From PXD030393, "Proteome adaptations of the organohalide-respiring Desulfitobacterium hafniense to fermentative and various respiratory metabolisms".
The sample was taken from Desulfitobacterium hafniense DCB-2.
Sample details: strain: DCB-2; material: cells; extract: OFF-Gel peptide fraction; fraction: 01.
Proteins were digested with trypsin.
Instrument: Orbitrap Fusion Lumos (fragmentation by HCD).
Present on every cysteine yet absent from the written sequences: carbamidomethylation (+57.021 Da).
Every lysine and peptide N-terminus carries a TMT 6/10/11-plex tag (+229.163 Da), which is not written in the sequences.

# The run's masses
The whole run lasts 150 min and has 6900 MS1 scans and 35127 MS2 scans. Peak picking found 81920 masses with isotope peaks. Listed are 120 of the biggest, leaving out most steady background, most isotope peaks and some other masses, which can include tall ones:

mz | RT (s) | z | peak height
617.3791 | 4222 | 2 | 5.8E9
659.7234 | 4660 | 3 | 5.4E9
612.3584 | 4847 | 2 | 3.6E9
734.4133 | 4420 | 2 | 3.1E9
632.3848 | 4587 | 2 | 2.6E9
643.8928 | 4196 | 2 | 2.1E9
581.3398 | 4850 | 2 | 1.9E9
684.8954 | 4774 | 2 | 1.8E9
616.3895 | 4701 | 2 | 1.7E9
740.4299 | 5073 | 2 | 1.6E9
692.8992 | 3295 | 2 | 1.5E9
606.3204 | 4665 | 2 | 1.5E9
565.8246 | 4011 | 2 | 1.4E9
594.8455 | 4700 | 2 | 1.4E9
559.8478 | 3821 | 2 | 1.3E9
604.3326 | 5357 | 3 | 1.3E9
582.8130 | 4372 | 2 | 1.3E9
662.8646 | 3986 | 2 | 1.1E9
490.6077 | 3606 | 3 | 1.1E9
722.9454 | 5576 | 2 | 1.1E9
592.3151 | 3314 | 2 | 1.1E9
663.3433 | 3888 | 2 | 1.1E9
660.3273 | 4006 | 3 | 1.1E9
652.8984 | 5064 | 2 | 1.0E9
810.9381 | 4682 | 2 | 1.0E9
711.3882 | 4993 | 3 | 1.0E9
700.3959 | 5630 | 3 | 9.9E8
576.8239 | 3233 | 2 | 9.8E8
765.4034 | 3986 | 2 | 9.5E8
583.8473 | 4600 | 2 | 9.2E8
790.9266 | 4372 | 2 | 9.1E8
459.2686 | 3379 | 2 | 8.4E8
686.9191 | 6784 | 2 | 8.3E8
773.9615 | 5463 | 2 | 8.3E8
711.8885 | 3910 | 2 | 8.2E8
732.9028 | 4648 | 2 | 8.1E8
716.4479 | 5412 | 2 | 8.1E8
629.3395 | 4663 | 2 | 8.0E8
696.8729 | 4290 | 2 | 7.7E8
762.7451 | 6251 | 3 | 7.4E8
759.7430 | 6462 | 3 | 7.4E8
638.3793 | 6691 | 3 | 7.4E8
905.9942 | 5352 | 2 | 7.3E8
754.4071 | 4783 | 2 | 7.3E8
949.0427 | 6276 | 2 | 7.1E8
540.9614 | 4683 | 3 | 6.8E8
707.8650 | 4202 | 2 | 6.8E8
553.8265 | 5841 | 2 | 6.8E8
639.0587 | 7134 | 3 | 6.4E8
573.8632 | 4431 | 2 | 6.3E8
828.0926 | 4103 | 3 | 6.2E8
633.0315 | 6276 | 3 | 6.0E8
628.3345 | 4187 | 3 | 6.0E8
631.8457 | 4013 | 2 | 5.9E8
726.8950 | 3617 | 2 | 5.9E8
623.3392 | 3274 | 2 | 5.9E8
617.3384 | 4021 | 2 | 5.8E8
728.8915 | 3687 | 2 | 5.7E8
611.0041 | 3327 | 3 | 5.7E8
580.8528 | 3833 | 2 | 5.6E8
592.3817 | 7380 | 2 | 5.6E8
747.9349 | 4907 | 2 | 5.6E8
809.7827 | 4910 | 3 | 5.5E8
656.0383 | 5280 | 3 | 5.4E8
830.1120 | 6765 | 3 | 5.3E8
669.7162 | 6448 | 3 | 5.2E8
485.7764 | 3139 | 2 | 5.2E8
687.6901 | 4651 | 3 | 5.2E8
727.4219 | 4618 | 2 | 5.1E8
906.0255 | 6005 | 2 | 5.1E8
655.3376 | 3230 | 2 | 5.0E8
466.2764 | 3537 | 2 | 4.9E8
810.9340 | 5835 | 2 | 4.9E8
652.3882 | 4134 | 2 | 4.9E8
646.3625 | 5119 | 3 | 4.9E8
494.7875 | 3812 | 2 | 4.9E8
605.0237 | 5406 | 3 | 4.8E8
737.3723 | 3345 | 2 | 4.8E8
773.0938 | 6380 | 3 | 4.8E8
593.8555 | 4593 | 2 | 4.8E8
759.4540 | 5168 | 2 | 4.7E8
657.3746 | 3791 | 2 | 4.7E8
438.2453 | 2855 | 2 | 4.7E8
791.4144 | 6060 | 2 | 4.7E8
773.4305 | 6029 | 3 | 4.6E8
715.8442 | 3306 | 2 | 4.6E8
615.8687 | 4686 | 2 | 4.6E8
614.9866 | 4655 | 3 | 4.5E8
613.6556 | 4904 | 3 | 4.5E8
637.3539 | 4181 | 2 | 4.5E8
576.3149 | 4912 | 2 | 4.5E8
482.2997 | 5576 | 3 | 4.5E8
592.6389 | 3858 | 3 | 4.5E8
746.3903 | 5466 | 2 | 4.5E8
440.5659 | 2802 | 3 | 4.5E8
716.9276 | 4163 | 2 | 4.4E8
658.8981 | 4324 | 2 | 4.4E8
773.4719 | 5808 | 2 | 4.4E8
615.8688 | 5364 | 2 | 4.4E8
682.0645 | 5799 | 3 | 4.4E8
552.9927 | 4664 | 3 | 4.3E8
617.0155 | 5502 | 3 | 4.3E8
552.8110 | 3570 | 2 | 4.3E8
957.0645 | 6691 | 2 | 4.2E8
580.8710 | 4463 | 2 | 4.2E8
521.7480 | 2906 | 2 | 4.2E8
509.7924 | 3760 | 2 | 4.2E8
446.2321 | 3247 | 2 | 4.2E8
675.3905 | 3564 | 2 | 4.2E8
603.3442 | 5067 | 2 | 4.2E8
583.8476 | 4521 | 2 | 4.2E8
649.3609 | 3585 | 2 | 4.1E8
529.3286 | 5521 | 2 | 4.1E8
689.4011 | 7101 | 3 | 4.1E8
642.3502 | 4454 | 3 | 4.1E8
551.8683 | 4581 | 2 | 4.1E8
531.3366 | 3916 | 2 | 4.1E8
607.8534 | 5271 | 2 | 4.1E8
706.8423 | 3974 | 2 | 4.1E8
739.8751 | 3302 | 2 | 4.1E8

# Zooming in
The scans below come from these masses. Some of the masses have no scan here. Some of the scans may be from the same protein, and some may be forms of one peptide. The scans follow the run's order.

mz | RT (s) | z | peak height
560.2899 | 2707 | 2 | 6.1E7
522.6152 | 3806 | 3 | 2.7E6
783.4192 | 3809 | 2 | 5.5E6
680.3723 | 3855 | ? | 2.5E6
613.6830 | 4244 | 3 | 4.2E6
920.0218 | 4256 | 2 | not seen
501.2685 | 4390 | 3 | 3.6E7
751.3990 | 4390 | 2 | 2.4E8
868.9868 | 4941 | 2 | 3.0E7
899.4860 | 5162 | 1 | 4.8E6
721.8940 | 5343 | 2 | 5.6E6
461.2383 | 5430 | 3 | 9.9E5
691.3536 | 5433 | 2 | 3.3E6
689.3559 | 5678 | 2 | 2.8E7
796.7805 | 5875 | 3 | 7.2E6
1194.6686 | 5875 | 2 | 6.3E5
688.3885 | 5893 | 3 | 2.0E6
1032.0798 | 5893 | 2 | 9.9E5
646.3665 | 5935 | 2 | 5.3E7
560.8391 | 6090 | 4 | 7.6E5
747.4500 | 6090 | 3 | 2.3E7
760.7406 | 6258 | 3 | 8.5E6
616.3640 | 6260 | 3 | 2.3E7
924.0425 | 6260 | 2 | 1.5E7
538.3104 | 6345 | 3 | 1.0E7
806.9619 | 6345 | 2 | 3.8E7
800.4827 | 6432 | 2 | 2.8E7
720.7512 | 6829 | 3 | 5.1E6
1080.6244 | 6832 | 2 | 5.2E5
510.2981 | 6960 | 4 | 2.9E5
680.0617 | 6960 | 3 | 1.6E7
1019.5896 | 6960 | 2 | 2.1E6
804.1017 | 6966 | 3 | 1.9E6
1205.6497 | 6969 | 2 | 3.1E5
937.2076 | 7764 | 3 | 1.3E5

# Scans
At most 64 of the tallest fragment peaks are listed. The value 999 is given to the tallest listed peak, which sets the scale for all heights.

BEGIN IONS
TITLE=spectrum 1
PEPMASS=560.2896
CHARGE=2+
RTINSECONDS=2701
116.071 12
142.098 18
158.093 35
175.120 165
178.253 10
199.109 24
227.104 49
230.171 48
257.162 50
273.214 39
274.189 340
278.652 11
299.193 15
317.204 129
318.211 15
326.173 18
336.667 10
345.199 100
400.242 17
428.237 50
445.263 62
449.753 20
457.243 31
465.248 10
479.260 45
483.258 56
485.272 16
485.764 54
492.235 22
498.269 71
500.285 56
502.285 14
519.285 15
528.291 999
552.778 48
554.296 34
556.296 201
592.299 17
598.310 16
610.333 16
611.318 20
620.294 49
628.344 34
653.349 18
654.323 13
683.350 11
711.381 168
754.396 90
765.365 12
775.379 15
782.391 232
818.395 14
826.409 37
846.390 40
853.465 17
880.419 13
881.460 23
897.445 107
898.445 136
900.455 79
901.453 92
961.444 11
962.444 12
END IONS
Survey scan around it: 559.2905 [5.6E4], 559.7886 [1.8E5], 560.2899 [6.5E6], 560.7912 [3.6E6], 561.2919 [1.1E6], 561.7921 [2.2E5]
Assignments: 175.120 y1; 274.189 y2; 500.285 y4; 628.344 y5; 775.379 y6; 345.199 b1; 492.235 b2; 620.294 b3; 846.390 b5; 158.093 y1-NH3; 257.162 y2-NH3; 483.258 y4-NH3; 610.333 y5-H2O; 611.318 y5-NH3; 711.381 y6-CH4SO; 428.237 b2-CH4SO; 556.296 b3-CH4SO; 653.349 b4-CH4SO; 782.391 b5-CH4SO; 881.460 b6-CH4SO; 317.204 a1; 592.299 a3; 818.395 a5; 528.291 parent-CH4SO²⁺; 326.173 int PEV; 230.171 cleaved tag
First choice: DM(+15.99)QPEVR
Match probability: 99%
Could also be: none

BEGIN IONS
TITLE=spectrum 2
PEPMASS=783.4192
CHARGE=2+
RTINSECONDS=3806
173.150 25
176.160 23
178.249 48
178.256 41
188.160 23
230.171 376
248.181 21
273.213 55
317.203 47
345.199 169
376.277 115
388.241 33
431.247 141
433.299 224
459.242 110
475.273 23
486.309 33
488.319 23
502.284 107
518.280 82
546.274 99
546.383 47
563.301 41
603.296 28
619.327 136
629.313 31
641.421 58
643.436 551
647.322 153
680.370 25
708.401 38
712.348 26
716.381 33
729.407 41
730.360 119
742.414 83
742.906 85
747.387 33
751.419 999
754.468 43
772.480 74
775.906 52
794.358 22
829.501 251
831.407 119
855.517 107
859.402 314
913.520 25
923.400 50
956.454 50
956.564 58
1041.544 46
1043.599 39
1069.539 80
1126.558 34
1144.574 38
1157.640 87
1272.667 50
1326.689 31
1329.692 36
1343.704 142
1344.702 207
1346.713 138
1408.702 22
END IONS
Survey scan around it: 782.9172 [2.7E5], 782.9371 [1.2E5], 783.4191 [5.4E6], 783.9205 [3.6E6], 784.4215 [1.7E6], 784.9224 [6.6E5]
Assignments: 376.277 y1; 433.299 y2; 546.383 y3; 643.436 y4; 772.480 y5; 345.199 b1; 459.242 b2; 546.274 b3; 647.322 b4; 794.358 b5; 923.400 b6; 754.468 y5-H2O; 855.517 y6-CH4SO; 956.564 y7-CH4SO; 1043.599 y8-CH4SO; 1157.640 y9-CH4SO; 629.313 b4-H2O; 730.360 b5-CH4SO; 859.402 b6-CH4SO; 956.454 b7-CH4SO; 1069.539 b8-CH4SO; 1126.558 b9-CH4SO; 317.203 a1; 431.247 a2; 518.280 a3; 619.327 a4; 751.419 parent-CH4SO²⁺; 230.171 cleaved tag
First choice: DNSTM(+15.99)EPLGK
Match probability: 99%
Could also be: none

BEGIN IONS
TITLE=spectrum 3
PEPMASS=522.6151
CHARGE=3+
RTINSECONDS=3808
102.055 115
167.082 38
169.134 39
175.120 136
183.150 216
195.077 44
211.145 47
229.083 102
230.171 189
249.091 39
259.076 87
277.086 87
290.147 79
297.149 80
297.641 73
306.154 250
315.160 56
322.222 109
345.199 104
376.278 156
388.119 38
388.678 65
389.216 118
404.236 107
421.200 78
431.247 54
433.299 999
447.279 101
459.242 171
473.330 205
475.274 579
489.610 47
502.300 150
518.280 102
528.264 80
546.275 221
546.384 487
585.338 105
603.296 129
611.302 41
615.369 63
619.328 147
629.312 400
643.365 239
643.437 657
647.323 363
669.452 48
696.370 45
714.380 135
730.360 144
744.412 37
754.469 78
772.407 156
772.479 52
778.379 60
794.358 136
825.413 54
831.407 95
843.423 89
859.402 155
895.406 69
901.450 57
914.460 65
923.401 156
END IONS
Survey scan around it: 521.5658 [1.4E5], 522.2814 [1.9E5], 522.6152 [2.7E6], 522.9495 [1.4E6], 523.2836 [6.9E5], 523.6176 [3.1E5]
The same neutral mass as scan 2, at another charge and at about the same time. Recurring here: that scan's b4, b5, b6, y1, y2, y3, y4 and y5.
Assignments: 376.278 y1; 433.299 y2; 546.384 y3; 643.437 y4; 322.222 y4²⁺; 772.479 y5; 345.199 b1; 459.242 b2; 546.275 b3; 647.323 b4; 794.358 b5; 923.401 b6; 754.469 y5-H2O; 528.264 b3-H2O; 629.312 b4-H2O; 730.360 b5-CH4SO; 859.402 b6-CH4SO; 431.247 a2; 518.280 a3; 619.328 a4; 895.406 a6; 183.150 int PL-CO; 211.145 int PL; 249.091 int TM(+15.99); 259.076 int M(+15.99)E-H2O; 277.086 int M(+15.99)E; 102.055 imm E; 230.171 cleaved tag
First choice: DNSTM(+15.99)EPLGK
Match probability: 99%
Could also be: none

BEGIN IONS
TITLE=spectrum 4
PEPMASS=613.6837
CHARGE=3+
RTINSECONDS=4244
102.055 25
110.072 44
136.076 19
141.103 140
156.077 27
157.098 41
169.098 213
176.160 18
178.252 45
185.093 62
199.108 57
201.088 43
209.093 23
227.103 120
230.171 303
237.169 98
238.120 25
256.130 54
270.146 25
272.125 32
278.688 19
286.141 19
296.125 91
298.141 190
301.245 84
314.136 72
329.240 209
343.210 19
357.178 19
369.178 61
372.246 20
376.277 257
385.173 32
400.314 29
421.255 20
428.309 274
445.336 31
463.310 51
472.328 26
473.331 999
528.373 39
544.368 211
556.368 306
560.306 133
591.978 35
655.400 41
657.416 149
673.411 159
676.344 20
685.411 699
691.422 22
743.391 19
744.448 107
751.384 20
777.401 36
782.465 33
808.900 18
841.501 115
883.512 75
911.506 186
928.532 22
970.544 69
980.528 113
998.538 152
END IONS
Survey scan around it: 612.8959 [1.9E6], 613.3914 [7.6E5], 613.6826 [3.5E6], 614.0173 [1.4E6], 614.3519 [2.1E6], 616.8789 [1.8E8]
Assignments: 376.277 y1; 473.331 y2; 237.169 y2²⁺; 544.368 y3; 673.411 y4; 744.448 y5; 841.501 y6; 421.255 y6²⁺; 928.532 y7; 329.240 b1; 428.309 b2; 556.368 b3; 685.411 b4; 782.465 b5; 911.506 b6; 998.538 b7; 655.400 y4-H2O; 980.528 b7-H2O; 301.245 a1; 400.314 a2; 528.373 a3; 657.416 a4; 883.512 a6; 970.544 a7; 141.103 int PA-CO; 157.098 int SP-CO; 169.098 int PA; 185.093 int SP; 199.108 int EP-CO; 201.088 int AE; 209.093 int EP-H2O; 227.103 int EP; 238.120 int SPA-H2O; 256.130 int SPA; 272.125 int AEA; 296.125 int PQ(+0.98)S-H2O; 298.141 int PAE; 314.136 int PQ(+0.98)S; 357.178 int VQE; 369.178 int PAEA; 385.173 int Q(+0.98)SPA; 102.055 imm E; 230.171 cleaved tag
First choice: VVQEPQ(+0.98)SPAEAPK
Match probability: 99%
Could also be: none

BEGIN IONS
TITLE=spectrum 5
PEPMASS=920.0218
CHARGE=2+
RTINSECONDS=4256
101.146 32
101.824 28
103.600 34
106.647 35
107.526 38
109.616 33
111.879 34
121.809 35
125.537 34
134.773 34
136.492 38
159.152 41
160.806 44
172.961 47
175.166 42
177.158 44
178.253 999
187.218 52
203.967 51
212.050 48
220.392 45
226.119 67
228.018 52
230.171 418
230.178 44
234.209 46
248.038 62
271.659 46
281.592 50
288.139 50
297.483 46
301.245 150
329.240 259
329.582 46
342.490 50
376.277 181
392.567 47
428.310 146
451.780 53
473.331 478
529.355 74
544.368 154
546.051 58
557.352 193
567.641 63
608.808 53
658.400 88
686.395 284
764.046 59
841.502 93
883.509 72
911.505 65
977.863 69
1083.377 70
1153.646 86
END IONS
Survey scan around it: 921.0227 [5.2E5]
Same neutral mass as scan 4, at another charge and at about the same time. A modification may sit on another residue here, which would move the fragments between the two sites. The peaks in common include that scan's b1, b2, b6, y1, y2, y3 and y6.
Assignments: 376.277 y1; 473.331 y2; 544.368 y3; 841.502 y6; 1153.646 y9; 329.240 b1; 428.310 b2; 557.352 b3; 686.395 b4; 911.505 b6; 301.245 a1; 529.355 a3; 658.400 a4; 883.509 a6; 230.171 cleaved tag
First choice: VVQ(+0.98)EPQSPAEAPK
Match probability: 99%
Could also be: none

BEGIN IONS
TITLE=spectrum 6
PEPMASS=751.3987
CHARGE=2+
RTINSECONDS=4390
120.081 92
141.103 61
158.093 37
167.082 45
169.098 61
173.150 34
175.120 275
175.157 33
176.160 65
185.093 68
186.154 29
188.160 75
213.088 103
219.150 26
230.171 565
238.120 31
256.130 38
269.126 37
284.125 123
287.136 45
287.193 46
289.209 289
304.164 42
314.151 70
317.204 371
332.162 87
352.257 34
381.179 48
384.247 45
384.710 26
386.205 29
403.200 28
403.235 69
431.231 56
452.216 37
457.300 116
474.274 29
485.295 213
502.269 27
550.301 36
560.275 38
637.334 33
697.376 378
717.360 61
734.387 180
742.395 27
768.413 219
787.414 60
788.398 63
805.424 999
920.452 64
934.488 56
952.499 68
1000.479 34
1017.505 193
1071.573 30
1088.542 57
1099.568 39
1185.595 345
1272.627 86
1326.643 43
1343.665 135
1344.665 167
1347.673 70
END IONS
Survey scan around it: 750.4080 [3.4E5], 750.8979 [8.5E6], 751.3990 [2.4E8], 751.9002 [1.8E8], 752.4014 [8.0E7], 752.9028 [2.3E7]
Assignments: 175.120 y1; 304.164 y2; 403.235 y3; 550.301 y4; 637.334 y5; 734.387 y6; 805.424 y7; 920.452 y8; 1017.505 y9; 1088.542 y10; 1185.595 y11; 317.204 b1; 485.295 b3; 697.376 b5; 768.413 b6; 952.499 b8; 1099.568 b9; 158.093 y1-NH3; 287.136 y2-NH3; 386.205 y3-NH3; 717.360 y6-NH3; 787.414 y7-H2O; 788.398 y7-NH3; 452.216 y8-NH3²⁺; 1000.479 y9-NH3; 934.488 b8-H2O; 289.209 a1; 457.300 a3; 1071.573 a9; 742.395 parent-H2O²⁺; 141.103 int PA-CO; 167.082 int PS-H2O; 169.098 int PA; 185.093 int PS; 213.088 int PD; 238.120 int APS-H2O; 256.130 int APS; 284.125 int APD; 314.151 int PSF-H2O; 332.162 int PSF; 381.179 int PAPD; 403.200 int APSF; 431.231 int PSFV; 560.275 int PSFVE; 120.081 imm F; 230.171 cleaved tag
First choice: SPAPDAPSFVER
Match probability: 99%
Could also be: none

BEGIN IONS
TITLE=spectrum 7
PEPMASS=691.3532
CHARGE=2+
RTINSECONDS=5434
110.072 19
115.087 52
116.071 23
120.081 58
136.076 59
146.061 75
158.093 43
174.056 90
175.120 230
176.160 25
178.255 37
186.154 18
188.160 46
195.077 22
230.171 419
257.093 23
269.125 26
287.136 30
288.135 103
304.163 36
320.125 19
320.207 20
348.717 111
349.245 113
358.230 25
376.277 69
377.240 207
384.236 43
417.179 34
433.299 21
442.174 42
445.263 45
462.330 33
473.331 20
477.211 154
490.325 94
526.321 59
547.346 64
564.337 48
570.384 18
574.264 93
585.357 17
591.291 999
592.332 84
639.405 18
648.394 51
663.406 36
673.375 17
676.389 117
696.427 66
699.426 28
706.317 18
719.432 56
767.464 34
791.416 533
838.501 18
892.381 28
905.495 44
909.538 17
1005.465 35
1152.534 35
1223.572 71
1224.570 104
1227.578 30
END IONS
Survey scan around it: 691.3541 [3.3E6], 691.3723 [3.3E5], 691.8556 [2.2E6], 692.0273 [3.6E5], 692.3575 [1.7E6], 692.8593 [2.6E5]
Assignments: 175.120 y1; 304.163 y2; 591.291 y4; 706.317 y5; 892.381 y7; 1005.465 y8; 377.240 b1; 490.325 b2; 547.346 b3; 676.389 b4; 791.416 b5; 158.093 y1-NH3; 287.136 y2-NH3; 477.211 y3-NH3; 574.264 y4-NH3; 349.245 a1; 462.330 a2; 648.394 a4; 288.135 int PW(+3.99); 320.125 int W(+3.99)E; 417.179 int PW(+3.99)E; 120.081 imm F; 230.171 cleaved tag
First choice: FLGEDPW(+3.99)ER
Match probability: 90%
Could also be: none

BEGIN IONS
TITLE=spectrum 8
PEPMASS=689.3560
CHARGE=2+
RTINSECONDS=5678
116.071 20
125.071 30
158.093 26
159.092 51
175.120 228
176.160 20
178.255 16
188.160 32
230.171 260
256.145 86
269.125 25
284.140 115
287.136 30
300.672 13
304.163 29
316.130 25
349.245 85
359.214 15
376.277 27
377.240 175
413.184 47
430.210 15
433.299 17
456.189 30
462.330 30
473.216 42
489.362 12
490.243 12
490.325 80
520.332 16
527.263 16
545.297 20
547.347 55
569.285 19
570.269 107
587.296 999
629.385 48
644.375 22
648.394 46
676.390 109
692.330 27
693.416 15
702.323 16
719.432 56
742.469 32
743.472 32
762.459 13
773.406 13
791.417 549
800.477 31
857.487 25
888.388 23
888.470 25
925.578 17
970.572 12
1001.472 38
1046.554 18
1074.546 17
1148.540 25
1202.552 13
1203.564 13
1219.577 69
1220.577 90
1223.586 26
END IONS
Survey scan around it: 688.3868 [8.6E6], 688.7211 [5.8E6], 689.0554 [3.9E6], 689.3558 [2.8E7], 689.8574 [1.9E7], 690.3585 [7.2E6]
Against scan 7, this peptide measures about 3.99 Da lighter. The peaks in common include that scan's b1, b2, b3, b4, b5, y1 and y2. Moved by the same mass: that scan's y4 to 587.296, y5 to 702.323, y7 to 888.388, y8 to 1001.472.
Assignments: 175.120 y1; 304.163 y2; 490.243 y3; 587.296 y4; 702.323 y5; 888.388 y7; 1001.472 y8; 377.240 b1; 490.325 b2; 547.347 b3; 676.390 b4; 791.417 b5; 888.470 b6; 1074.546 b7; 158.093 y1-NH3; 287.136 y2-NH3; 473.216 y3-NH3; 569.285 y4-H2O; 570.269 y4-NH3; 773.406 b5-H2O; 349.245 a1; 462.330 a2; 648.394 a4; 1046.554 a7; 256.145 int PW-CO; 284.140 int PW; 316.130 int WE; 413.184 int PWE; 159.092 imm W; 230.171 cleaved tag
First choice: FLGEDPWER
Match probability: 99%
Could also be: none
Another precursor seems to contribute: EWM(+15.99)M(+15.99)EQINVVEQLR (3+, m/z 689.35): 545.297 b2; 644.375 y5; 692.330 b3; 857.487 y7; 970.572 y8

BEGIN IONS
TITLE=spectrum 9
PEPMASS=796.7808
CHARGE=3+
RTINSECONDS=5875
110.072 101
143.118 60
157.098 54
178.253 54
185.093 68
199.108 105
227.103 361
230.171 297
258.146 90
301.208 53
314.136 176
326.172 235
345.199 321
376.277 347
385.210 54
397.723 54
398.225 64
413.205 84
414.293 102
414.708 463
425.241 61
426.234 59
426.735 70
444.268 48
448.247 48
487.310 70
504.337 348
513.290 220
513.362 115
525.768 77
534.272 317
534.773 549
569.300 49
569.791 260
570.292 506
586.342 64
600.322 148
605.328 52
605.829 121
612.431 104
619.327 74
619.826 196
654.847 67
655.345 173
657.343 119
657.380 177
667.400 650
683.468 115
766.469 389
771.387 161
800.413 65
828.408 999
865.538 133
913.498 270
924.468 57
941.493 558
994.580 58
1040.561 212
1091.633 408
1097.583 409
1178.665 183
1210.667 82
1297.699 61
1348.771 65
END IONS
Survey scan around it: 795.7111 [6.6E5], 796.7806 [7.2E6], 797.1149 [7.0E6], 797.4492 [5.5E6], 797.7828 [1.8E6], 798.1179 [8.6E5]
Assignments: 376.277 y1; 504.337 y2; 667.400 y3; 766.469 y4; 865.538 y5; 994.580 y6; 1091.633 y7; 1178.665 y8; 1348.771 y10; 345.199 b1; 513.290 b3; 600.322 b4; 657.343 b5; 771.387 b6; 828.408 b7; 941.493 b8; 1040.561 b9; 1097.583 b10; 1210.667 b11; 1297.699 b12; 487.310 y2-NH3; 924.468 b8-NH3; 800.413 a7; 913.498 a8; 157.098 int VG; 185.093 int SP; 199.108 int PE-CO; 227.103 int PE; 258.146 int GIS; 314.136 int SPE; 326.172 int PEV; 413.205 int SPEV; 425.241 int PEVV; 230.171 cleaved tag
First choice: DPASGNGLVGISPEVVYQK
Match probability: 99%
Could also be: none

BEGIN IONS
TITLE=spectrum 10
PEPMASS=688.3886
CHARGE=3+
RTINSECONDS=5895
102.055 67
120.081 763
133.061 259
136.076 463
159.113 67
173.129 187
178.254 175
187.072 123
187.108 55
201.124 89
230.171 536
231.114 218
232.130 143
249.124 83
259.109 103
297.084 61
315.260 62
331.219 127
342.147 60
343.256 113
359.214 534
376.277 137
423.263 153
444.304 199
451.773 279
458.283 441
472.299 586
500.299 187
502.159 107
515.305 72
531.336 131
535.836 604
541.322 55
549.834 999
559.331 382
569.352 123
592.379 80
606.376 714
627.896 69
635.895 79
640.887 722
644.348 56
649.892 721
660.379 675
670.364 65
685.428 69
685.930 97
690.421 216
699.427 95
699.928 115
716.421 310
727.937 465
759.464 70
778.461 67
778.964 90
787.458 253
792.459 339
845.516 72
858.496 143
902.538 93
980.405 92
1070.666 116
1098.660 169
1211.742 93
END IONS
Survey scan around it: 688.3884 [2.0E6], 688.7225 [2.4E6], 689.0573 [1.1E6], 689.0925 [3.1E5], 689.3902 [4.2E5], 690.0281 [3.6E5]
Assignments: 133.061 y1; 232.130 y2; 845.516 b3; 423.263 b3²⁺; 902.538 b4; 451.773 b4²⁺; 500.299 b5²⁺; 1098.660 b6; 549.834 b6²⁺; 1211.742 b7; 606.376 b7²⁺; 649.892 b8²⁺; 699.427 b9²⁺; 727.937 b10²⁺; 792.459 b11²⁺; 541.322 b6-NH3²⁺; 640.887 b8-H2O²⁺; 690.421 b9-H2O²⁺; 1070.666 a6; 159.113 int SV-CO; 173.129 int IS-CO; 187.072 int EG; 187.108 int SV; 201.124 int IS; 231.114 int FT-H2O; 249.124 int FT; 102.055 imm E; 120.081 imm F; 230.171 cleaved tag; 699.928 b9²⁺ iso1
First choice: KEEGPVISVGEFTVN
Match probability: 99%
Could also be: none

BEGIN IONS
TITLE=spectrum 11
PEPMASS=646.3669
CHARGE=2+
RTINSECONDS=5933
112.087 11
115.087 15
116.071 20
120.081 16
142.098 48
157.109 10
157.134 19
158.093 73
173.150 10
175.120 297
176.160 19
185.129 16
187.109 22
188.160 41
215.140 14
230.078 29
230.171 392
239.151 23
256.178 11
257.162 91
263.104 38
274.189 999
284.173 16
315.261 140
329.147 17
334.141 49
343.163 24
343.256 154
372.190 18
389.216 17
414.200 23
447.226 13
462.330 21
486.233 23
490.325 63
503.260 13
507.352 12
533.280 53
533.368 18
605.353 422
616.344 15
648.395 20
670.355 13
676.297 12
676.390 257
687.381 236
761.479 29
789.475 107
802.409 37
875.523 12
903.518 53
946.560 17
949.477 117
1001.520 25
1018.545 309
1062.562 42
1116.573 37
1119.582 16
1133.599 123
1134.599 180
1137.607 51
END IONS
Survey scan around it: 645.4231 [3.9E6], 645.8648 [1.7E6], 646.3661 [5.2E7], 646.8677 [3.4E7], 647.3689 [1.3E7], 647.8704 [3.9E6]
Assignments: 175.120 y1; 274.189 y2; 389.216 y3; 503.260 y4; 616.344 y5; 687.381 y6; 802.409 y7; 949.477 y8; 343.256 b1; 490.325 b2; 605.353 b3; 676.390 b4; 789.475 b5; 903.518 b6; 1018.545 b7; 157.109 y1-H2O; 158.093 y1-NH3; 256.178 y2-H2O; 257.162 y2-NH3; 372.190 y3-NH3; 486.233 y4-NH3; 670.355 y6-NH3; 1001.520 b7-NH3; 315.261 a1; 462.330 a2; 648.395 a4; 761.479 a5; 875.523 a6; 157.134 int AL-CO; 185.129 int AL; 230.078 int ND; 263.104 int FD; 329.147 int NDV; 334.141 int FDA; 343.163 int LND; 414.200 int DALN; 447.226 int FDAL; 112.087 imm R-NH3; 120.081 imm F; 230.171 cleaved tag
First choice: IFDALNDVR
Match probability: 99%
Could also be: none

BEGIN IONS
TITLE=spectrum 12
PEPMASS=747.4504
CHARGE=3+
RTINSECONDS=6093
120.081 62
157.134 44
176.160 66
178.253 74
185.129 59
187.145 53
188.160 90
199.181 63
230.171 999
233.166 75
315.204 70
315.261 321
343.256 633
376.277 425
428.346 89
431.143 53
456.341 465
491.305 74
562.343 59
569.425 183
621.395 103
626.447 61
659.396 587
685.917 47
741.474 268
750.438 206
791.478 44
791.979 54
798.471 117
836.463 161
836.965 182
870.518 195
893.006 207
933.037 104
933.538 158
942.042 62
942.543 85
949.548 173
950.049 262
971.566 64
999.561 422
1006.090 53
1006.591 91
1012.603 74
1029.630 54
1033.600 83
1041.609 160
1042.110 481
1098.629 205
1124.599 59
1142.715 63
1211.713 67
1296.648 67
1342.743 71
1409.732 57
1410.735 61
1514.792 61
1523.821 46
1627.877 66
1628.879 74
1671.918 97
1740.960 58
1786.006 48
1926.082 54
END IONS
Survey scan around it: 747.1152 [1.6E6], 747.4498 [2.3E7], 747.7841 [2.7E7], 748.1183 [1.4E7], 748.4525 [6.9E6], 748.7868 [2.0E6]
Assignments: 376.277 y1; 491.305 y2; 562.343 y3; 659.396 y4; 1029.630 y7; 1142.715 y8; 621.395 y9²⁺; 685.917 y10²⁺; 750.438 y11²⁺; 1671.918 y13; 836.463 y13²⁺; 893.006 y14²⁺; 949.548 y15²⁺; 343.256 b1; 456.341 b2; 569.425 b3; 626.447 b4; 741.474 b5; 870.518 b6; 999.561 b7; 1098.629 b8; 1211.713 b9; 791.478 b12²⁺; 933.037 b15²⁺; 798.471 y5-NH3; 1012.603 y7-NH3; 315.261 a1; 428.346 a2; 971.566 a7; 431.143 int GDEE; 230.171 cleaved tag; 791.979 b12²⁺ iso1; 836.965 y13²⁺ iso1; 933.538 b15²⁺ iso1; 950.049 y15²⁺ iso1
First choice: LIIGDEEVLTIRPADK
Match probability: 99%
Could also be: none

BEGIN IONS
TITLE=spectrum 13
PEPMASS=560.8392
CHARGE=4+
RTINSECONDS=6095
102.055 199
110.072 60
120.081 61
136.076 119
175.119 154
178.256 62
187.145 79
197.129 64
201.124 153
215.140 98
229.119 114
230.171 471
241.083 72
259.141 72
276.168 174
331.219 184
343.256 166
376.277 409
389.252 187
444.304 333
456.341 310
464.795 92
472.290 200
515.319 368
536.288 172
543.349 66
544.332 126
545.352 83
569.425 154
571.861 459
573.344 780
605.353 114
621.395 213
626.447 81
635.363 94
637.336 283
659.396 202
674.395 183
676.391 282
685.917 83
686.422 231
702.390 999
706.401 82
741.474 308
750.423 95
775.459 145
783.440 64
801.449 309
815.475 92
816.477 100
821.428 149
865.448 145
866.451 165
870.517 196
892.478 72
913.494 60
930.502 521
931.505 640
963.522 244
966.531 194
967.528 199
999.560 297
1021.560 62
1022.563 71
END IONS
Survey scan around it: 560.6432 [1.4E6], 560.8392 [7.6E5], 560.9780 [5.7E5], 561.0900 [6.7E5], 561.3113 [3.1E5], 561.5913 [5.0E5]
Same neutral mass as scan 12, in a different charge state and at about the same time. Recurring here: scan 12's b4, b5, b6, b7, y1, y4, y9²⁺ and y10²⁺.
Assignments: 376.277 y1; 659.396 y4; 464.795 y6²⁺; 515.319 y7²⁺; 571.861 y8²⁺; 621.395 y9²⁺; 685.917 y10²⁺; 343.256 b1; 456.341 b2; 569.425 b3; 626.447 b4; 741.474 b5; 870.517 b6; 999.560 b7; 544.332 y3-H2O; 102.055 imm E; 230.171 cleaved tag
First choice: LIIGDEEVLTIRPADK
Match probability: 99%
Could also be: none
Another precursor seems to contribute: TLEELDLTM(+15.99)LTR (3+, m/z 560.64): 175.119 y1; 276.168 y2; 389.252 y3; 444.304 b2; 536.288 y4; 573.344 b3; 637.336 y5; 702.390 b4; 750.423 y6; 815.475 b5; 865.448 y7; 930.502 b6

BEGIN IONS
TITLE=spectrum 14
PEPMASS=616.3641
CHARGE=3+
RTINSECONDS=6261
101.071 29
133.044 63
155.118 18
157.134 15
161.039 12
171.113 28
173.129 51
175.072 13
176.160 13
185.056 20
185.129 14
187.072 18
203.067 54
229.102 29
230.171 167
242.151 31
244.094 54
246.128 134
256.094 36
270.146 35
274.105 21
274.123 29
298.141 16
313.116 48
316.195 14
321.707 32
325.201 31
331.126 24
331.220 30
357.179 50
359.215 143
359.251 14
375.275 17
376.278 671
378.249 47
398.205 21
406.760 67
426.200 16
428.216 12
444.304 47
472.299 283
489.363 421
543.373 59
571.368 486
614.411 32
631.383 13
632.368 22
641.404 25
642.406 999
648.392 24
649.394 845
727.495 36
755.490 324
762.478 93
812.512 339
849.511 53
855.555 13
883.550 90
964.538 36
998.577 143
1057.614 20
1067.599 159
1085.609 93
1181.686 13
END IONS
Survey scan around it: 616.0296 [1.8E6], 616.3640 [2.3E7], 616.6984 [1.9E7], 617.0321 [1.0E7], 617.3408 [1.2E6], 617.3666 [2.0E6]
Assignments: 376.278 y1; 489.363 y2; 649.394 y3; 325.201 y3²⁺; 762.478 y4; 849.511 y5; 964.538 y6; 359.215 b1; 472.299 b2; 571.368 b3; 642.406 b4; 755.490 b5; 812.512 b6; 883.550 b7; 998.577 b8; 1085.609 b9; 359.251 y1-NH3; 631.383 y3-H2O; 632.368 y3-NH3; 1067.599 b9-H2O; 331.220 a1; 444.304 a2; 543.373 a3; 614.411 a4; 727.495 a5; 855.555 a7; 1057.614 a9; 157.134 int AL-CO; 171.113 int VA; 175.072 int DS-CO; 185.056 int DS-H2O; 185.129 int AL; 187.072 int AD; 203.067 int DS; 242.151 int ALG; 244.094 int GAD; 246.128 int IC-CO; 256.094 int ADS-H2O; 274.105 int ADS; 274.123 int IC; 331.126 int GADS; 357.179 int LGAD; 133.044 imm C(cam); 230.171 cleaved tag
First choice: ELVALGADSICIK
Match probability: 99%
Could also be: none

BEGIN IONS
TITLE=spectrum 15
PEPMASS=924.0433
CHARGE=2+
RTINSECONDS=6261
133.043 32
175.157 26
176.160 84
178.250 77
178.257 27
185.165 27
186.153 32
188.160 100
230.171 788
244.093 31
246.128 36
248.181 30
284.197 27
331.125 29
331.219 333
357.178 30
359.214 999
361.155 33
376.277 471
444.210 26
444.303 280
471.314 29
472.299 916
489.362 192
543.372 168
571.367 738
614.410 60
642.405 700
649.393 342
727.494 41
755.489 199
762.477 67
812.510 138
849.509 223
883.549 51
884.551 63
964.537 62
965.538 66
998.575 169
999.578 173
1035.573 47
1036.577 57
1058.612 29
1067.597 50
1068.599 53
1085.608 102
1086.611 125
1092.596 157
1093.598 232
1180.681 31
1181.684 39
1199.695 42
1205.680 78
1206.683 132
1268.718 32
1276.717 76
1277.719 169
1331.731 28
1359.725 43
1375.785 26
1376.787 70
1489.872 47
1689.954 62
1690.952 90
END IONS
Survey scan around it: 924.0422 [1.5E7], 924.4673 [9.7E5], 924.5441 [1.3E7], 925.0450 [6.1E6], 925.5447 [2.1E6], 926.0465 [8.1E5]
The same neutral mass as scan 14, at another charge and at about the same time. Recurring here: scan 14's b8, b9, y1, y2, y3, y4, y5 and y6.
Assignments: 376.277 y1; 489.362 y2; 649.393 y3; 762.477 y4; 849.509 y5; 964.537 y6; 1035.573 y7; 1092.596 y8; 1205.680 y9; 1276.717 y10; 1375.785 y11; 359.214 b1; 472.299 b2; 571.367 b3; 642.405 b4; 755.489 b5; 812.510 b6; 883.549 b7; 998.575 b8; 1085.608 b9; 1067.597 b9-H2O; 1180.681 b10-H2O; 331.219 a1; 444.303 a2; 543.372 a3; 614.410 a4; 727.494 a5; 244.093 int GAD; 284.197 int LVA; 331.125 int GADS; 357.178 int LGAD; 361.155 int SIC; 133.043 imm C(cam); 230.171 cleaved tag; 965.538 y6 iso1; 999.578 b8 iso1; 1036.577 y7 iso1; 1068.599 b9-H2O iso1; 1086.611 b9 iso1; 1181.684 b10-H2O iso1
First choice: ELVALGADSICIK
Match probability: 99%
Could also be: none

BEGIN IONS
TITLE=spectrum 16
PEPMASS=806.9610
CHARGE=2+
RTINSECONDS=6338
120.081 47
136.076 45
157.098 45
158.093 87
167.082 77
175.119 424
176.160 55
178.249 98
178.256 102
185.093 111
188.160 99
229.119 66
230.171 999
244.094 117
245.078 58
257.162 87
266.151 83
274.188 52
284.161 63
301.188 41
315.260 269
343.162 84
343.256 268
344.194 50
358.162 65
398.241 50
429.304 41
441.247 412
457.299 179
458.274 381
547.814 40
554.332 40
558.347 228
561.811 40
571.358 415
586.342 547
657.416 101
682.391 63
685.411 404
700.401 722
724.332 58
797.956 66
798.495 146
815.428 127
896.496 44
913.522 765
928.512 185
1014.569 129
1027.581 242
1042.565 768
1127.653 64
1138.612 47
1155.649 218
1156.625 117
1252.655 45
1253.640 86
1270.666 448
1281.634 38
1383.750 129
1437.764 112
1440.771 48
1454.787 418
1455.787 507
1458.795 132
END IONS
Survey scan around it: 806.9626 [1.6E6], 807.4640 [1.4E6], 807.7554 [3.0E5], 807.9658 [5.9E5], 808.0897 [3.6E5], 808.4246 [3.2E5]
Assignments: 175.119 y1; 274.188 y2; 458.274 y4; 571.358 y5; 700.401 y6; 815.428 y7; 928.512 y8; 1027.581 y9; 1156.625 y10; 1270.666 y11; 343.256 b1; 457.299 b2; 586.342 b3; 685.411 b4; 798.495 b5; 913.522 b6; 1042.565 b7; 1155.649 b8; 158.093 y1-NH3; 257.162 y2-NH3; 344.194 y3-NH3; 441.247 y4-NH3; 554.332 y5-NH3; 682.391 y6-H2O; 1252.655 y11-H2O; 1253.640 y11-NH3; 896.496 b6-NH3; 315.260 a1; 429.304 a2; 558.347 a3; 657.416 a4; 1014.569 a7; 1127.653 a8; 797.956 parent-H2O²⁺; 157.098 int PS-CO; 167.082 int PS-H2O; 185.093 int PS; 229.119 int EV; 244.094 int NE; 245.078 int DE; 266.151 int PSV-H2O; 284.161 int PSV; 343.162 int NEV; 358.162 int LDE; 230.171 cleaved tag
First choice: INEVLDEIPSVR
Match probability: 99%
Could also be: none

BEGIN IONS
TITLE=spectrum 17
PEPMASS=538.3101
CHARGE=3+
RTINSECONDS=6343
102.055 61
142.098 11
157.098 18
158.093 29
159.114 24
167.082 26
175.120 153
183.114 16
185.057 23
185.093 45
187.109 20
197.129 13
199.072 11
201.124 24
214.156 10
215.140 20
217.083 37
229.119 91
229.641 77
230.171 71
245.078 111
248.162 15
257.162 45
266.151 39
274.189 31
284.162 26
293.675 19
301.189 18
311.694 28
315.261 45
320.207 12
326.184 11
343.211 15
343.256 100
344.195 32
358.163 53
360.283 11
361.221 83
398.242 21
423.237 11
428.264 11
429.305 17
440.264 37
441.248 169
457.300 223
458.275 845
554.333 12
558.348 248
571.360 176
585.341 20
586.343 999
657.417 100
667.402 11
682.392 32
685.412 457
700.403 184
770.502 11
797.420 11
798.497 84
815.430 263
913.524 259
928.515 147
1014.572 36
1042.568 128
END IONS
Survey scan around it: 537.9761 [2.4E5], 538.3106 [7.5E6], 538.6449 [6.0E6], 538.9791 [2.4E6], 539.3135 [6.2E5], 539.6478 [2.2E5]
The same neutral mass as scan 16, at another charge and at about the same time. The peaks in common include that scan's b7, y1, y2, y4, y5, y6, y7 and y8.
Assignments: 175.120 y1; 274.189 y2; 361.221 y3; 458.275 y4; 229.641 y4²⁺; 571.360 y5; 700.403 y6; 815.430 y7; 928.515 y8; 343.256 b1; 457.300 b2; 586.343 b3; 685.412 b4; 798.497 b5; 913.524 b6; 1042.568 b7; 158.093 y1-NH3; 257.162 y2-NH3; 343.211 y3-H2O; 344.195 y3-NH3; 440.264 y4-H2O; 441.248 y4-NH3; 554.333 y5-NH3; 682.392 y6-H2O; 797.420 y7-H2O; 667.402 b4-H2O; 315.261 a1; 429.305 a2; 558.348 a3; 657.417 a4; 770.502 a5; 1014.572 a7; 157.098 int PS-CO; 159.114 int SV-CO; 167.082 int PS-H2O; 185.093 int PS; 187.109 int SV; 201.124 int EV-CO; 217.083 int DE-CO; 229.119 int EV; 245.078 int DE; 266.151 int PSV-H2O; 284.162 int PSV; 358.163 int LDE; 102.055 imm E; 230.171 cleaved tag
First choice: INEVLDEIPSVR
Match probability: 99%
Could also be: none

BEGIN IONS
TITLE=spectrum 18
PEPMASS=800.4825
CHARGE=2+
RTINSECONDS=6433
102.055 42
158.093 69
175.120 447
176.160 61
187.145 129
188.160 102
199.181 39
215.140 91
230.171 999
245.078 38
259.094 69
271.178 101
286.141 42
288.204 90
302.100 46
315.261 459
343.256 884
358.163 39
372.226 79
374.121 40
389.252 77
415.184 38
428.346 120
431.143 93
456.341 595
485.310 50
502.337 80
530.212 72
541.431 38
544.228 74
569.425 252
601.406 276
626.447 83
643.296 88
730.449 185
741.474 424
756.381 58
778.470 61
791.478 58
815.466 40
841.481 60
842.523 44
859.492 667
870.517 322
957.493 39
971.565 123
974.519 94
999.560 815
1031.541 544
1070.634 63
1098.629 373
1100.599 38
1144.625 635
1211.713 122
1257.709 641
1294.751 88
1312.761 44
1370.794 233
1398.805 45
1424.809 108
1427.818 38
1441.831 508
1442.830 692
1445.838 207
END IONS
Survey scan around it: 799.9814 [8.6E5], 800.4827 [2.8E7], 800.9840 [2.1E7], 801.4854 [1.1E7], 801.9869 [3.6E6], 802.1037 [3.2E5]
Relative to scan 13, the neutral mass is about 640.38 Da lighter. The peaks in common include that scan's b1, b2, b3, b4, b5, b6 and b7.
Assignments: 175.120 y1; 288.204 y2; 389.252 y3; 502.337 y4; 601.406 y5; 730.449 y6; 859.492 y7; 974.519 y8; 1031.541 y9; 1144.625 y10; 1257.709 y11; 343.256 b1; 456.341 b2; 569.425 b3; 626.447 b4; 741.474 b5; 870.517 b6; 999.560 b7; 1098.629 b8; 1211.713 b9; 1312.761 b10; 158.093 y1-NH3; 271.178 y2-NH3; 372.226 y3-NH3; 485.310 y4-NH3; 841.481 y7-H2O; 957.493 y8-NH3; 1294.751 b10-H2O; 315.261 a1; 428.346 a2; 541.431 a3; 842.523 a6; 971.565 a7; 1070.634 a8; 791.478 parent-H2O²⁺; 187.145 int LT-CO; 215.140 int LT; 245.078 int DE; 259.094 int EE; 286.141 int IGD; 302.100 int GDE; 358.163 int EEV; 374.121 int DEE; 415.184 int IGDE; 431.143 int GDEE; 102.055 imm E; 230.171 cleaved tag
First choice: LIIGDEEVLTIR
Match probability: 99%
Could also be: none

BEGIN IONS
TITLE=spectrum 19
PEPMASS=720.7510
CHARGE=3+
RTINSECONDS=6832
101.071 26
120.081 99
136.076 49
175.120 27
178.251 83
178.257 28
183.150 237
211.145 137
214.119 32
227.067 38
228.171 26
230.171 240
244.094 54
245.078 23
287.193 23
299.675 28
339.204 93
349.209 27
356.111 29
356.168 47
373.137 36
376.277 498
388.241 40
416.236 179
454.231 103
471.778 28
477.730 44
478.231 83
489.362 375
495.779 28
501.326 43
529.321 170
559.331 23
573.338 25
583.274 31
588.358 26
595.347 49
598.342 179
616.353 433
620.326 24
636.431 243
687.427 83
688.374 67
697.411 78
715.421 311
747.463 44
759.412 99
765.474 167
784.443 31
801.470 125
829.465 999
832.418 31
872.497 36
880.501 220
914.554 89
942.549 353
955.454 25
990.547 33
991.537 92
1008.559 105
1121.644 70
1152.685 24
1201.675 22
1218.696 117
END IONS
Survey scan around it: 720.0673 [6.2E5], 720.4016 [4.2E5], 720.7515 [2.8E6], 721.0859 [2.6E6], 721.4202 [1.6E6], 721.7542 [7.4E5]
Assignments: 376.277 y1; 489.362 y2; 636.431 y3; 765.474 y4; 880.501 y5; 1008.559 y6; 1121.644 y7; 1218.696 y8; 287.193 b1; 416.236 b2; 529.321 b3; 616.353 b4; 715.421 b5; 829.465 b6; 942.549 b7; 1152.685 b9; 747.463 y4-H2O; 990.547 y6-H2O; 991.537 y6-NH3; 495.779 y6-H2O²⁺; 1201.675 y8-NH3; 598.342 b4-H2O; 697.411 b5-H2O; 388.241 a2; 501.326 a3; 588.358 a4; 687.427 a5; 801.470 a6; 914.554 a7; 183.150 int LP-CO; 211.145 int LP; 214.119 int VN; 227.067 int DE-H2O; 244.094 int QD; 245.078 int DE; 339.204 int PLQ; 373.137 int QDE; 454.231 int PLQD; 583.274 int PLQDE; 101.071 imm Q; 120.081 imm F; 230.171 cleaved tag
First choice: GEISVNLPLQDEFLK
Match probability: 99%
Could also be: none

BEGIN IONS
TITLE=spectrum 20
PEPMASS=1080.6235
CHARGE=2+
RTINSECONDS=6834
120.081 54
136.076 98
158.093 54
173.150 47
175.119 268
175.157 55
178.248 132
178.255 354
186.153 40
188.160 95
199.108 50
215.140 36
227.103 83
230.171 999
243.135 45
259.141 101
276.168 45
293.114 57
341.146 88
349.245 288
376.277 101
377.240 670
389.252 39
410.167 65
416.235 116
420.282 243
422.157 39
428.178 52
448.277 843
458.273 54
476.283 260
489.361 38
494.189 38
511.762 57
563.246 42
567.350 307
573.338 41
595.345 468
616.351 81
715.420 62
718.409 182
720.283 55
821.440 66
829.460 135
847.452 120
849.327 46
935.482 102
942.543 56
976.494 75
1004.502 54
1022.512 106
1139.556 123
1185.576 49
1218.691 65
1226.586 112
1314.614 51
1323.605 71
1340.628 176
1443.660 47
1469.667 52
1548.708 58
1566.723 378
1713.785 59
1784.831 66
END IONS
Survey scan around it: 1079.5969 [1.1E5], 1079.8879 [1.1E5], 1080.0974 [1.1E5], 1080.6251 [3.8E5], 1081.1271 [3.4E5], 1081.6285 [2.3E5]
Same neutral mass as scan 19, at another charge and at about the same time. Recurring here: that scan's b2, b4, b5, b6, b7, y1, y2 and y8.
Assignments: 376.277 y1; 489.361 y2; 1218.691 y8; 416.235 b2; 616.351 b4; 715.420 b5; 829.460 b6; 942.543 b7; 120.081 imm F; 230.171 cleaved tag
First choice: GEISVNLPLQDEFLK
Match probability: 90%
Could also be: none
Another precursor seems to contribute: FAFPENSYEELESLTR (2+, m/z 1081.04): 175.119 y1; 276.168 y2; 389.252 y3; 448.277 b2; 476.283 y4; 595.345 b3; 718.409 y6; 821.440 b5; 847.452 y7; 935.482 b6; 976.494 y8; 1022.512 b7; 1139.556 y9; 1185.576 b8; 1226.586 y10; 1314.614 b9; 1340.628 y11; 1443.660 b10; 1566.723 y13; 1784.831 y15

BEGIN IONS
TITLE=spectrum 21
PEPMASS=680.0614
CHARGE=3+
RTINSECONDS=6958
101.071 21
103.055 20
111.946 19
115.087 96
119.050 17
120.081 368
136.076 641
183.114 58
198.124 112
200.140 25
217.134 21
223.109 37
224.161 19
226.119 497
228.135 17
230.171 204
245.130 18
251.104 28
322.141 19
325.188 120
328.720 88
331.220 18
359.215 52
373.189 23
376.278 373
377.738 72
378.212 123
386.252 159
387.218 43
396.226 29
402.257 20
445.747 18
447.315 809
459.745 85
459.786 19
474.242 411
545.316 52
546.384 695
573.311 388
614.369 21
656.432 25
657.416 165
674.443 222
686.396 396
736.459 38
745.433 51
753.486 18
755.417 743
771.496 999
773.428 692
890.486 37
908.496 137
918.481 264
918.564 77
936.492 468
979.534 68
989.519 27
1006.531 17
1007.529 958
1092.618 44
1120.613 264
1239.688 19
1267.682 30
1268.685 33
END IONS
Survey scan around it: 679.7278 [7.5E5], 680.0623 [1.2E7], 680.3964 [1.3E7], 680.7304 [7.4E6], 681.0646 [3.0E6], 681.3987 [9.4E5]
Assignments: 376.278 y1; 447.315 y2; 224.161 y2²⁺; 546.384 y3; 674.443 y4; 771.496 y5; 386.252 y5²⁺; 918.564 y6; 459.786 y6²⁺; 359.215 b1; 474.242 b2; 573.311 b3; 686.396 b4; 773.428 b5; 936.492 b6; 1007.529 b7; 1120.613 b8; 1267.682 b9; 656.432 y4-H2O; 657.416 y4-NH3; 377.738 y5-NH3²⁺; 755.417 b5-H2O; 918.481 b6-H2O; 989.519 b7-H2O; 331.220 a1; 545.316 a3; 745.433 a5; 908.496 a6; 979.534 a7; 1092.618 a8; 1239.688 a9; 198.124 int PQ-CO; 200.140 int QV-CO; 217.134 int FP-CO; 223.109 int SY-CO; 226.119 int PQ; 228.135 int QV; 245.130 int FP; 251.104 int SY; 322.141 int SYA; 325.188 int PQV; 373.189 int FPQ; 396.226 int PQVA; 101.071 imm Q; 120.081 imm F; 136.076 imm Y; 230.171 cleaved tag; 1268.685 b9 iso1
First choice: EDVLSYALFPQVAK
Match probability: 99%
Could also be: none

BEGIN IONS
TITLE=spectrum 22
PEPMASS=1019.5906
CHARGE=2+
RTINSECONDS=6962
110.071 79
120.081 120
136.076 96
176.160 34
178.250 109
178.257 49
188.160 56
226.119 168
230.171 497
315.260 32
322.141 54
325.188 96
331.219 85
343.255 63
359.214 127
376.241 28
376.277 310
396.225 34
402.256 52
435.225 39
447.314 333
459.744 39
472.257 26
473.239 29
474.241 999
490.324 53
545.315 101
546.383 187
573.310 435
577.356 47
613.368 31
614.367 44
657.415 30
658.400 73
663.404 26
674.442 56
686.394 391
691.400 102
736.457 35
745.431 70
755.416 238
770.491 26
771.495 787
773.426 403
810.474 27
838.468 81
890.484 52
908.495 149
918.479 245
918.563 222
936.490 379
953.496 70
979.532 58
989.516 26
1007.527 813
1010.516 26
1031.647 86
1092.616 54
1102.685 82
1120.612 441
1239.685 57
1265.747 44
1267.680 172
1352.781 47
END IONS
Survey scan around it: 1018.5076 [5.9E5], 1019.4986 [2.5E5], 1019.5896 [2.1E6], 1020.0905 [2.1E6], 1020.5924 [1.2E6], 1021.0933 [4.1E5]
Same neutral mass as scan 21, at another charge and at about the same time. The peaks in common include scan 21's b8, b9, y1, y2, y3, y4, y5 and y6.
Assignments: 376.277 y1; 447.314 y2; 546.383 y3; 674.442 y4; 771.495 y5; 918.563 y6; 1031.647 y7; 1102.685 y8; 1265.747 y9; 1352.781 y10; 359.214 b1; 474.241 b2; 573.310 b3; 686.394 b4; 773.426 b5; 936.490 b6; 1007.527 b7; 1120.612 b8; 1267.680 b9; 657.415 y4-NH3; 755.416 b5-H2O; 918.479 b6-H2O; 989.516 b7-H2O; 331.219 a1; 545.315 a3; 658.400 a4; 745.431 a5; 908.495 a6; 979.532 a7; 1092.616 a8; 1239.685 a9; 226.119 int PQ; 322.141 int SYA; 325.188 int PQV; 396.225 int PQVA; 435.225 int LSYA; 472.257 int FPQV; 120.081 imm F; 136.076 imm Y; 230.171 cleaved tag
First choice: EDVLSYALFPQVAK
Match probability: 99%
Could also be: none

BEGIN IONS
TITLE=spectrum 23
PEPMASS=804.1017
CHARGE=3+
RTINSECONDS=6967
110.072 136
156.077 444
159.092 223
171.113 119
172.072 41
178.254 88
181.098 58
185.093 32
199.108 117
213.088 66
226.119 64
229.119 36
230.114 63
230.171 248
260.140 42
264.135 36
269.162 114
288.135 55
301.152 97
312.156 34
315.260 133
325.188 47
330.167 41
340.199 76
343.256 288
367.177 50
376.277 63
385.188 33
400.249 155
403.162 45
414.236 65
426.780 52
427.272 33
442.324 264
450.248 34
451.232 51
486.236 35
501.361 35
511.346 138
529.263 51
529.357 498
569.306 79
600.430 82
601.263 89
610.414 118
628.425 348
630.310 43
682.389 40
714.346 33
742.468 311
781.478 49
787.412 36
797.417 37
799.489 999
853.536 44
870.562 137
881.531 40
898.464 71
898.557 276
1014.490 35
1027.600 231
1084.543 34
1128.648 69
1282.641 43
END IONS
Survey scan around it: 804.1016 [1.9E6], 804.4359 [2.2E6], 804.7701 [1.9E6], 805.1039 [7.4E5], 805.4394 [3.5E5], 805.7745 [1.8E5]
Assignments: 156.077 y1; 269.162 y2; 340.199 y3; 569.306 y5; 682.389 y6; 797.417 y7; 898.464 y8; 1084.543 y9; 1282.641 y11; 343.256 b1; 442.324 b2; 529.357 b3; 628.425 b4; 742.468 b5; 799.489 b6; 898.557 b7; 1027.600 b8; 1128.648 b9; 450.248 y4-H2O; 451.232 y4-NH3; 226.119 y4-NH3²⁺; 511.346 b3-H2O; 610.414 b4-H2O; 781.478 b6-H2O; 881.531 b7-NH3; 315.260 a1; 501.361 a3; 600.430 a4; 870.562 a7; 171.113 int TP-CO; 172.072 int NG; 181.098 int TP-H2O; 199.108 int TP; 229.119 int VE; 230.114 int TQ; 260.140 int TW-CO; 288.135 int TW; 301.152 int SVN; 312.156 int VET-H2O; 330.167 int VET; 367.177 int PTW-H2O; 385.188 int PTW; 403.162 int WTD; 414.236 int LTQA; 486.236 int TPTW; 601.263 int PTWTD; 714.346 int PTWTDL; 110.072 imm H; 159.092 imm W; 230.171 cleaved tag
First choice: IVSVNGVETPTWTDLTQAIH
Match probability: 99%
Could also be: none

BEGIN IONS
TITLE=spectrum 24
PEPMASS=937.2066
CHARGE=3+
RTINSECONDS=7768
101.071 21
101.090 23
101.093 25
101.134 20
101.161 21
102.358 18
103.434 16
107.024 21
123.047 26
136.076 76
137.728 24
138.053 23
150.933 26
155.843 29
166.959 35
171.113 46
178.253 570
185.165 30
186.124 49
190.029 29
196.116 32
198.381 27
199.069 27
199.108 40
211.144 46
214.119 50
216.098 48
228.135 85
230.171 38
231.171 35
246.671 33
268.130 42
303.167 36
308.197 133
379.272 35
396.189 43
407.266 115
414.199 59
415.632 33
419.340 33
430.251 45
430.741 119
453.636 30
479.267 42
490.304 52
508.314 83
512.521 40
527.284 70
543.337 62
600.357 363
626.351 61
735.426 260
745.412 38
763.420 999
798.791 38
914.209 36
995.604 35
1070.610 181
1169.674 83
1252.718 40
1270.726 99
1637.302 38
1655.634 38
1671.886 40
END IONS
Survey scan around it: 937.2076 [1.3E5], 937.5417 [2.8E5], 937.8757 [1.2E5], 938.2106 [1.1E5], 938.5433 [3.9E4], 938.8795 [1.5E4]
Assignments: 231.171 y2; 430.251 b2; 543.337 b3; 600.357 b4; 763.420 b5; 1070.610 b8; 1169.674 b9; 1270.726 b10; 745.412 b5-H2O; 1252.718 b10-H2O; 735.426 a5; 171.113 int LG; 186.124 int NV-CO; 199.108 int TP; 211.144 int PL; 214.119 int NV; 216.098 int SQ; 228.135 int LN; 308.197 int PPL; 407.266 int PPLV; 414.199 int PTSQ; 508.314 int PPLVT; 527.284 int PTSQI; 626.351 int PTSQIV; 101.071 imm Q; 136.076 imm Y; 230.171 cleaved tag
First choice: AELGYPPLVTPTSQIVGTQAVLNVL
Match probability: 90%
Could also be: none

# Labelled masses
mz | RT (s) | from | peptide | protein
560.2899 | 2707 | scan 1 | DM(+15.99)QPEVR | Flagellar protein FliL (B8FTR0)
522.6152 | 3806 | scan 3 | DNSTM(+15.99)EPLGK | Putative zinc-finger domain-containing protein (B8G1D3)
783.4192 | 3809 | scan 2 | DNSTM(+15.99)EPLGK | Putative zinc-finger domain-containing protein (B8G1D3)
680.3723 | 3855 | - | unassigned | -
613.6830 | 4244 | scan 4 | VVQEPQ(+0.98)SPAEAPK | Acetyl-CoA carboxylase, biotin carboxyl carrier protein (B8FQ65)
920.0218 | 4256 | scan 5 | VVQ(+0.98)EPQSPAEAPK | Acetyl-CoA carboxylase, biotin carboxyl carrier protein (B8FQ65)
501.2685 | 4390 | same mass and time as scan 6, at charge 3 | SPAPDAPSFVER | Acetyl-CoA carboxylase, biotin carboxyl carrier protein (B8FQ65)
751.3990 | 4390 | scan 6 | SPAPDAPSFVER | Acetyl-CoA carboxylase, biotin carboxyl carrier protein (B8FQ65)
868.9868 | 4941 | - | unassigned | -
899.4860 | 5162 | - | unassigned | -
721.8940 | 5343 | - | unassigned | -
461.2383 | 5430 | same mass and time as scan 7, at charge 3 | FLGEDPW(+3.99)ER | Acetyl-CoA carboxylase, biotin carboxyl carrier protein (B8FQ65)
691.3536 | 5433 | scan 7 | FLGEDPW(+3.99)ER | Acetyl-CoA carboxylase, biotin carboxyl carrier protein (B8FQ65)
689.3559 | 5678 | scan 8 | FLGEDPWER | Acetyl-CoA carboxylase, biotin carboxyl carrier protein (B8FQ65)
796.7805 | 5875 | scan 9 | DPASGNGLVGISPEVVYQK | Zinc metalloprotease (B8FR30)
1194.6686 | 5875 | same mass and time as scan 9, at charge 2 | DPASGNGLVGISPEVVYQK | Zinc metalloprotease (B8FR30)
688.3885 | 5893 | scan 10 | KEEGPVISVGEFTVN | Flagellar protein FliL (B8FTR0)
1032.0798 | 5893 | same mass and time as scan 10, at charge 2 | KEEGPVISVGEFTVN | Flagellar protein FliL (B8FTR0)
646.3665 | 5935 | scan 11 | IFDALNDVR | Acetyl-CoA carboxylase, biotin carboxyl carrier protein (B8FQ65)
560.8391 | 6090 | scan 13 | LIIGDEEVLTIRPADK | Acetyl-CoA carboxylase, biotin carboxyl carrier protein (B8FQ65)
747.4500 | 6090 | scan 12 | LIIGDEEVLTIRPADK | Acetyl-CoA carboxylase, biotin carboxyl carrier protein (B8FQ65)
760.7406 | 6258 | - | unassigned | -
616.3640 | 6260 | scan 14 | ELVALGADSICIK | Acetyl-CoA carboxylase, biotin carboxyl carrier protein (B8FQ65)
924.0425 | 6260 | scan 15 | ELVALGADSICIK | Acetyl-CoA carboxylase, biotin carboxyl carrier protein (B8FQ65)
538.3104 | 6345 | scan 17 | INEVLDEIPSVR | Acetyl-CoA carboxylase, biotin carboxyl carrier protein (B8FQ65)
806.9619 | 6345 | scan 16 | INEVLDEIPSVR | Acetyl-CoA carboxylase, biotin carboxyl carrier protein (B8FQ65)
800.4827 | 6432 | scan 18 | LIIGDEEVLTIR | Acetyl-CoA carboxylase, biotin carboxyl carrier protein (B8FQ65)
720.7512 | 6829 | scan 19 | GEISVNLPLQDEFLK | Putative zinc-finger domain-containing protein (B8G1D3)
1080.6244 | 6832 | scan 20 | GEISVNLPLQDEFLK | Putative zinc-finger domain-containing protein (B8G1D3)
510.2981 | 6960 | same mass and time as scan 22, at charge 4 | EDVLSYALFPQVAK | Acetyl-CoA carboxylase, biotin carboxyl carrier protein (B8FQ65)
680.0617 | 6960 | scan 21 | EDVLSYALFPQVAK | Acetyl-CoA carboxylase, biotin carboxyl carrier protein (B8FQ65)
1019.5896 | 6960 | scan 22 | EDVLSYALFPQVAK | Acetyl-CoA carboxylase, biotin carboxyl carrier protein (B8FQ65)
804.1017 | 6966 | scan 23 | IVSVNGVETPTWTDLTQAIH | Zinc metalloprotease (B8FR30)
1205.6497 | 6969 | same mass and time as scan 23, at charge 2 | IVSVNGVETPTWTDLTQAIH | Zinc metalloprotease (B8FR30)
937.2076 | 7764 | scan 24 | AELGYPPLVTPTSQIVGTQAVLNVL | Acetyl-CoA carboxylase, biotin carboxyl carrier protein (B8FQ65)

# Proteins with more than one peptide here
- Scans 1 and 10: 2 peptides of Flagellar protein FliL (Dhaf_4144, B8FTR0). These scans cover residues 46-60 and 106-112 of its 142 residues.
- Scans 2, 3, 19 and 20: 2 peptides of Putative zinc-finger domain-containing protein (Dhaf_3163, B8G1D3). These scans cover residues 200-209 and 261-275 of its 525 residues.
- Scans 4, 5, 6, 7, 8, 11, 12, 13, 14, 15, 16, 17, 18, 21, 22 and 24: 10 peptides of Acetyl-CoA carboxylase, biotin carboxyl carrier protein (Dhaf_3508, B8FQ65). These scans cover residues 57-65, 115-123, 162-174, 317-353, 387-402, 422-435, 530-542 and 559-570 of its 621 residues.
- Scans 9 and 23: 2 peptides of Zinc metalloprotease (Dhaf_3701, B8FR30). These scans cover residues 156-175 and 202-220 of its 354 residues.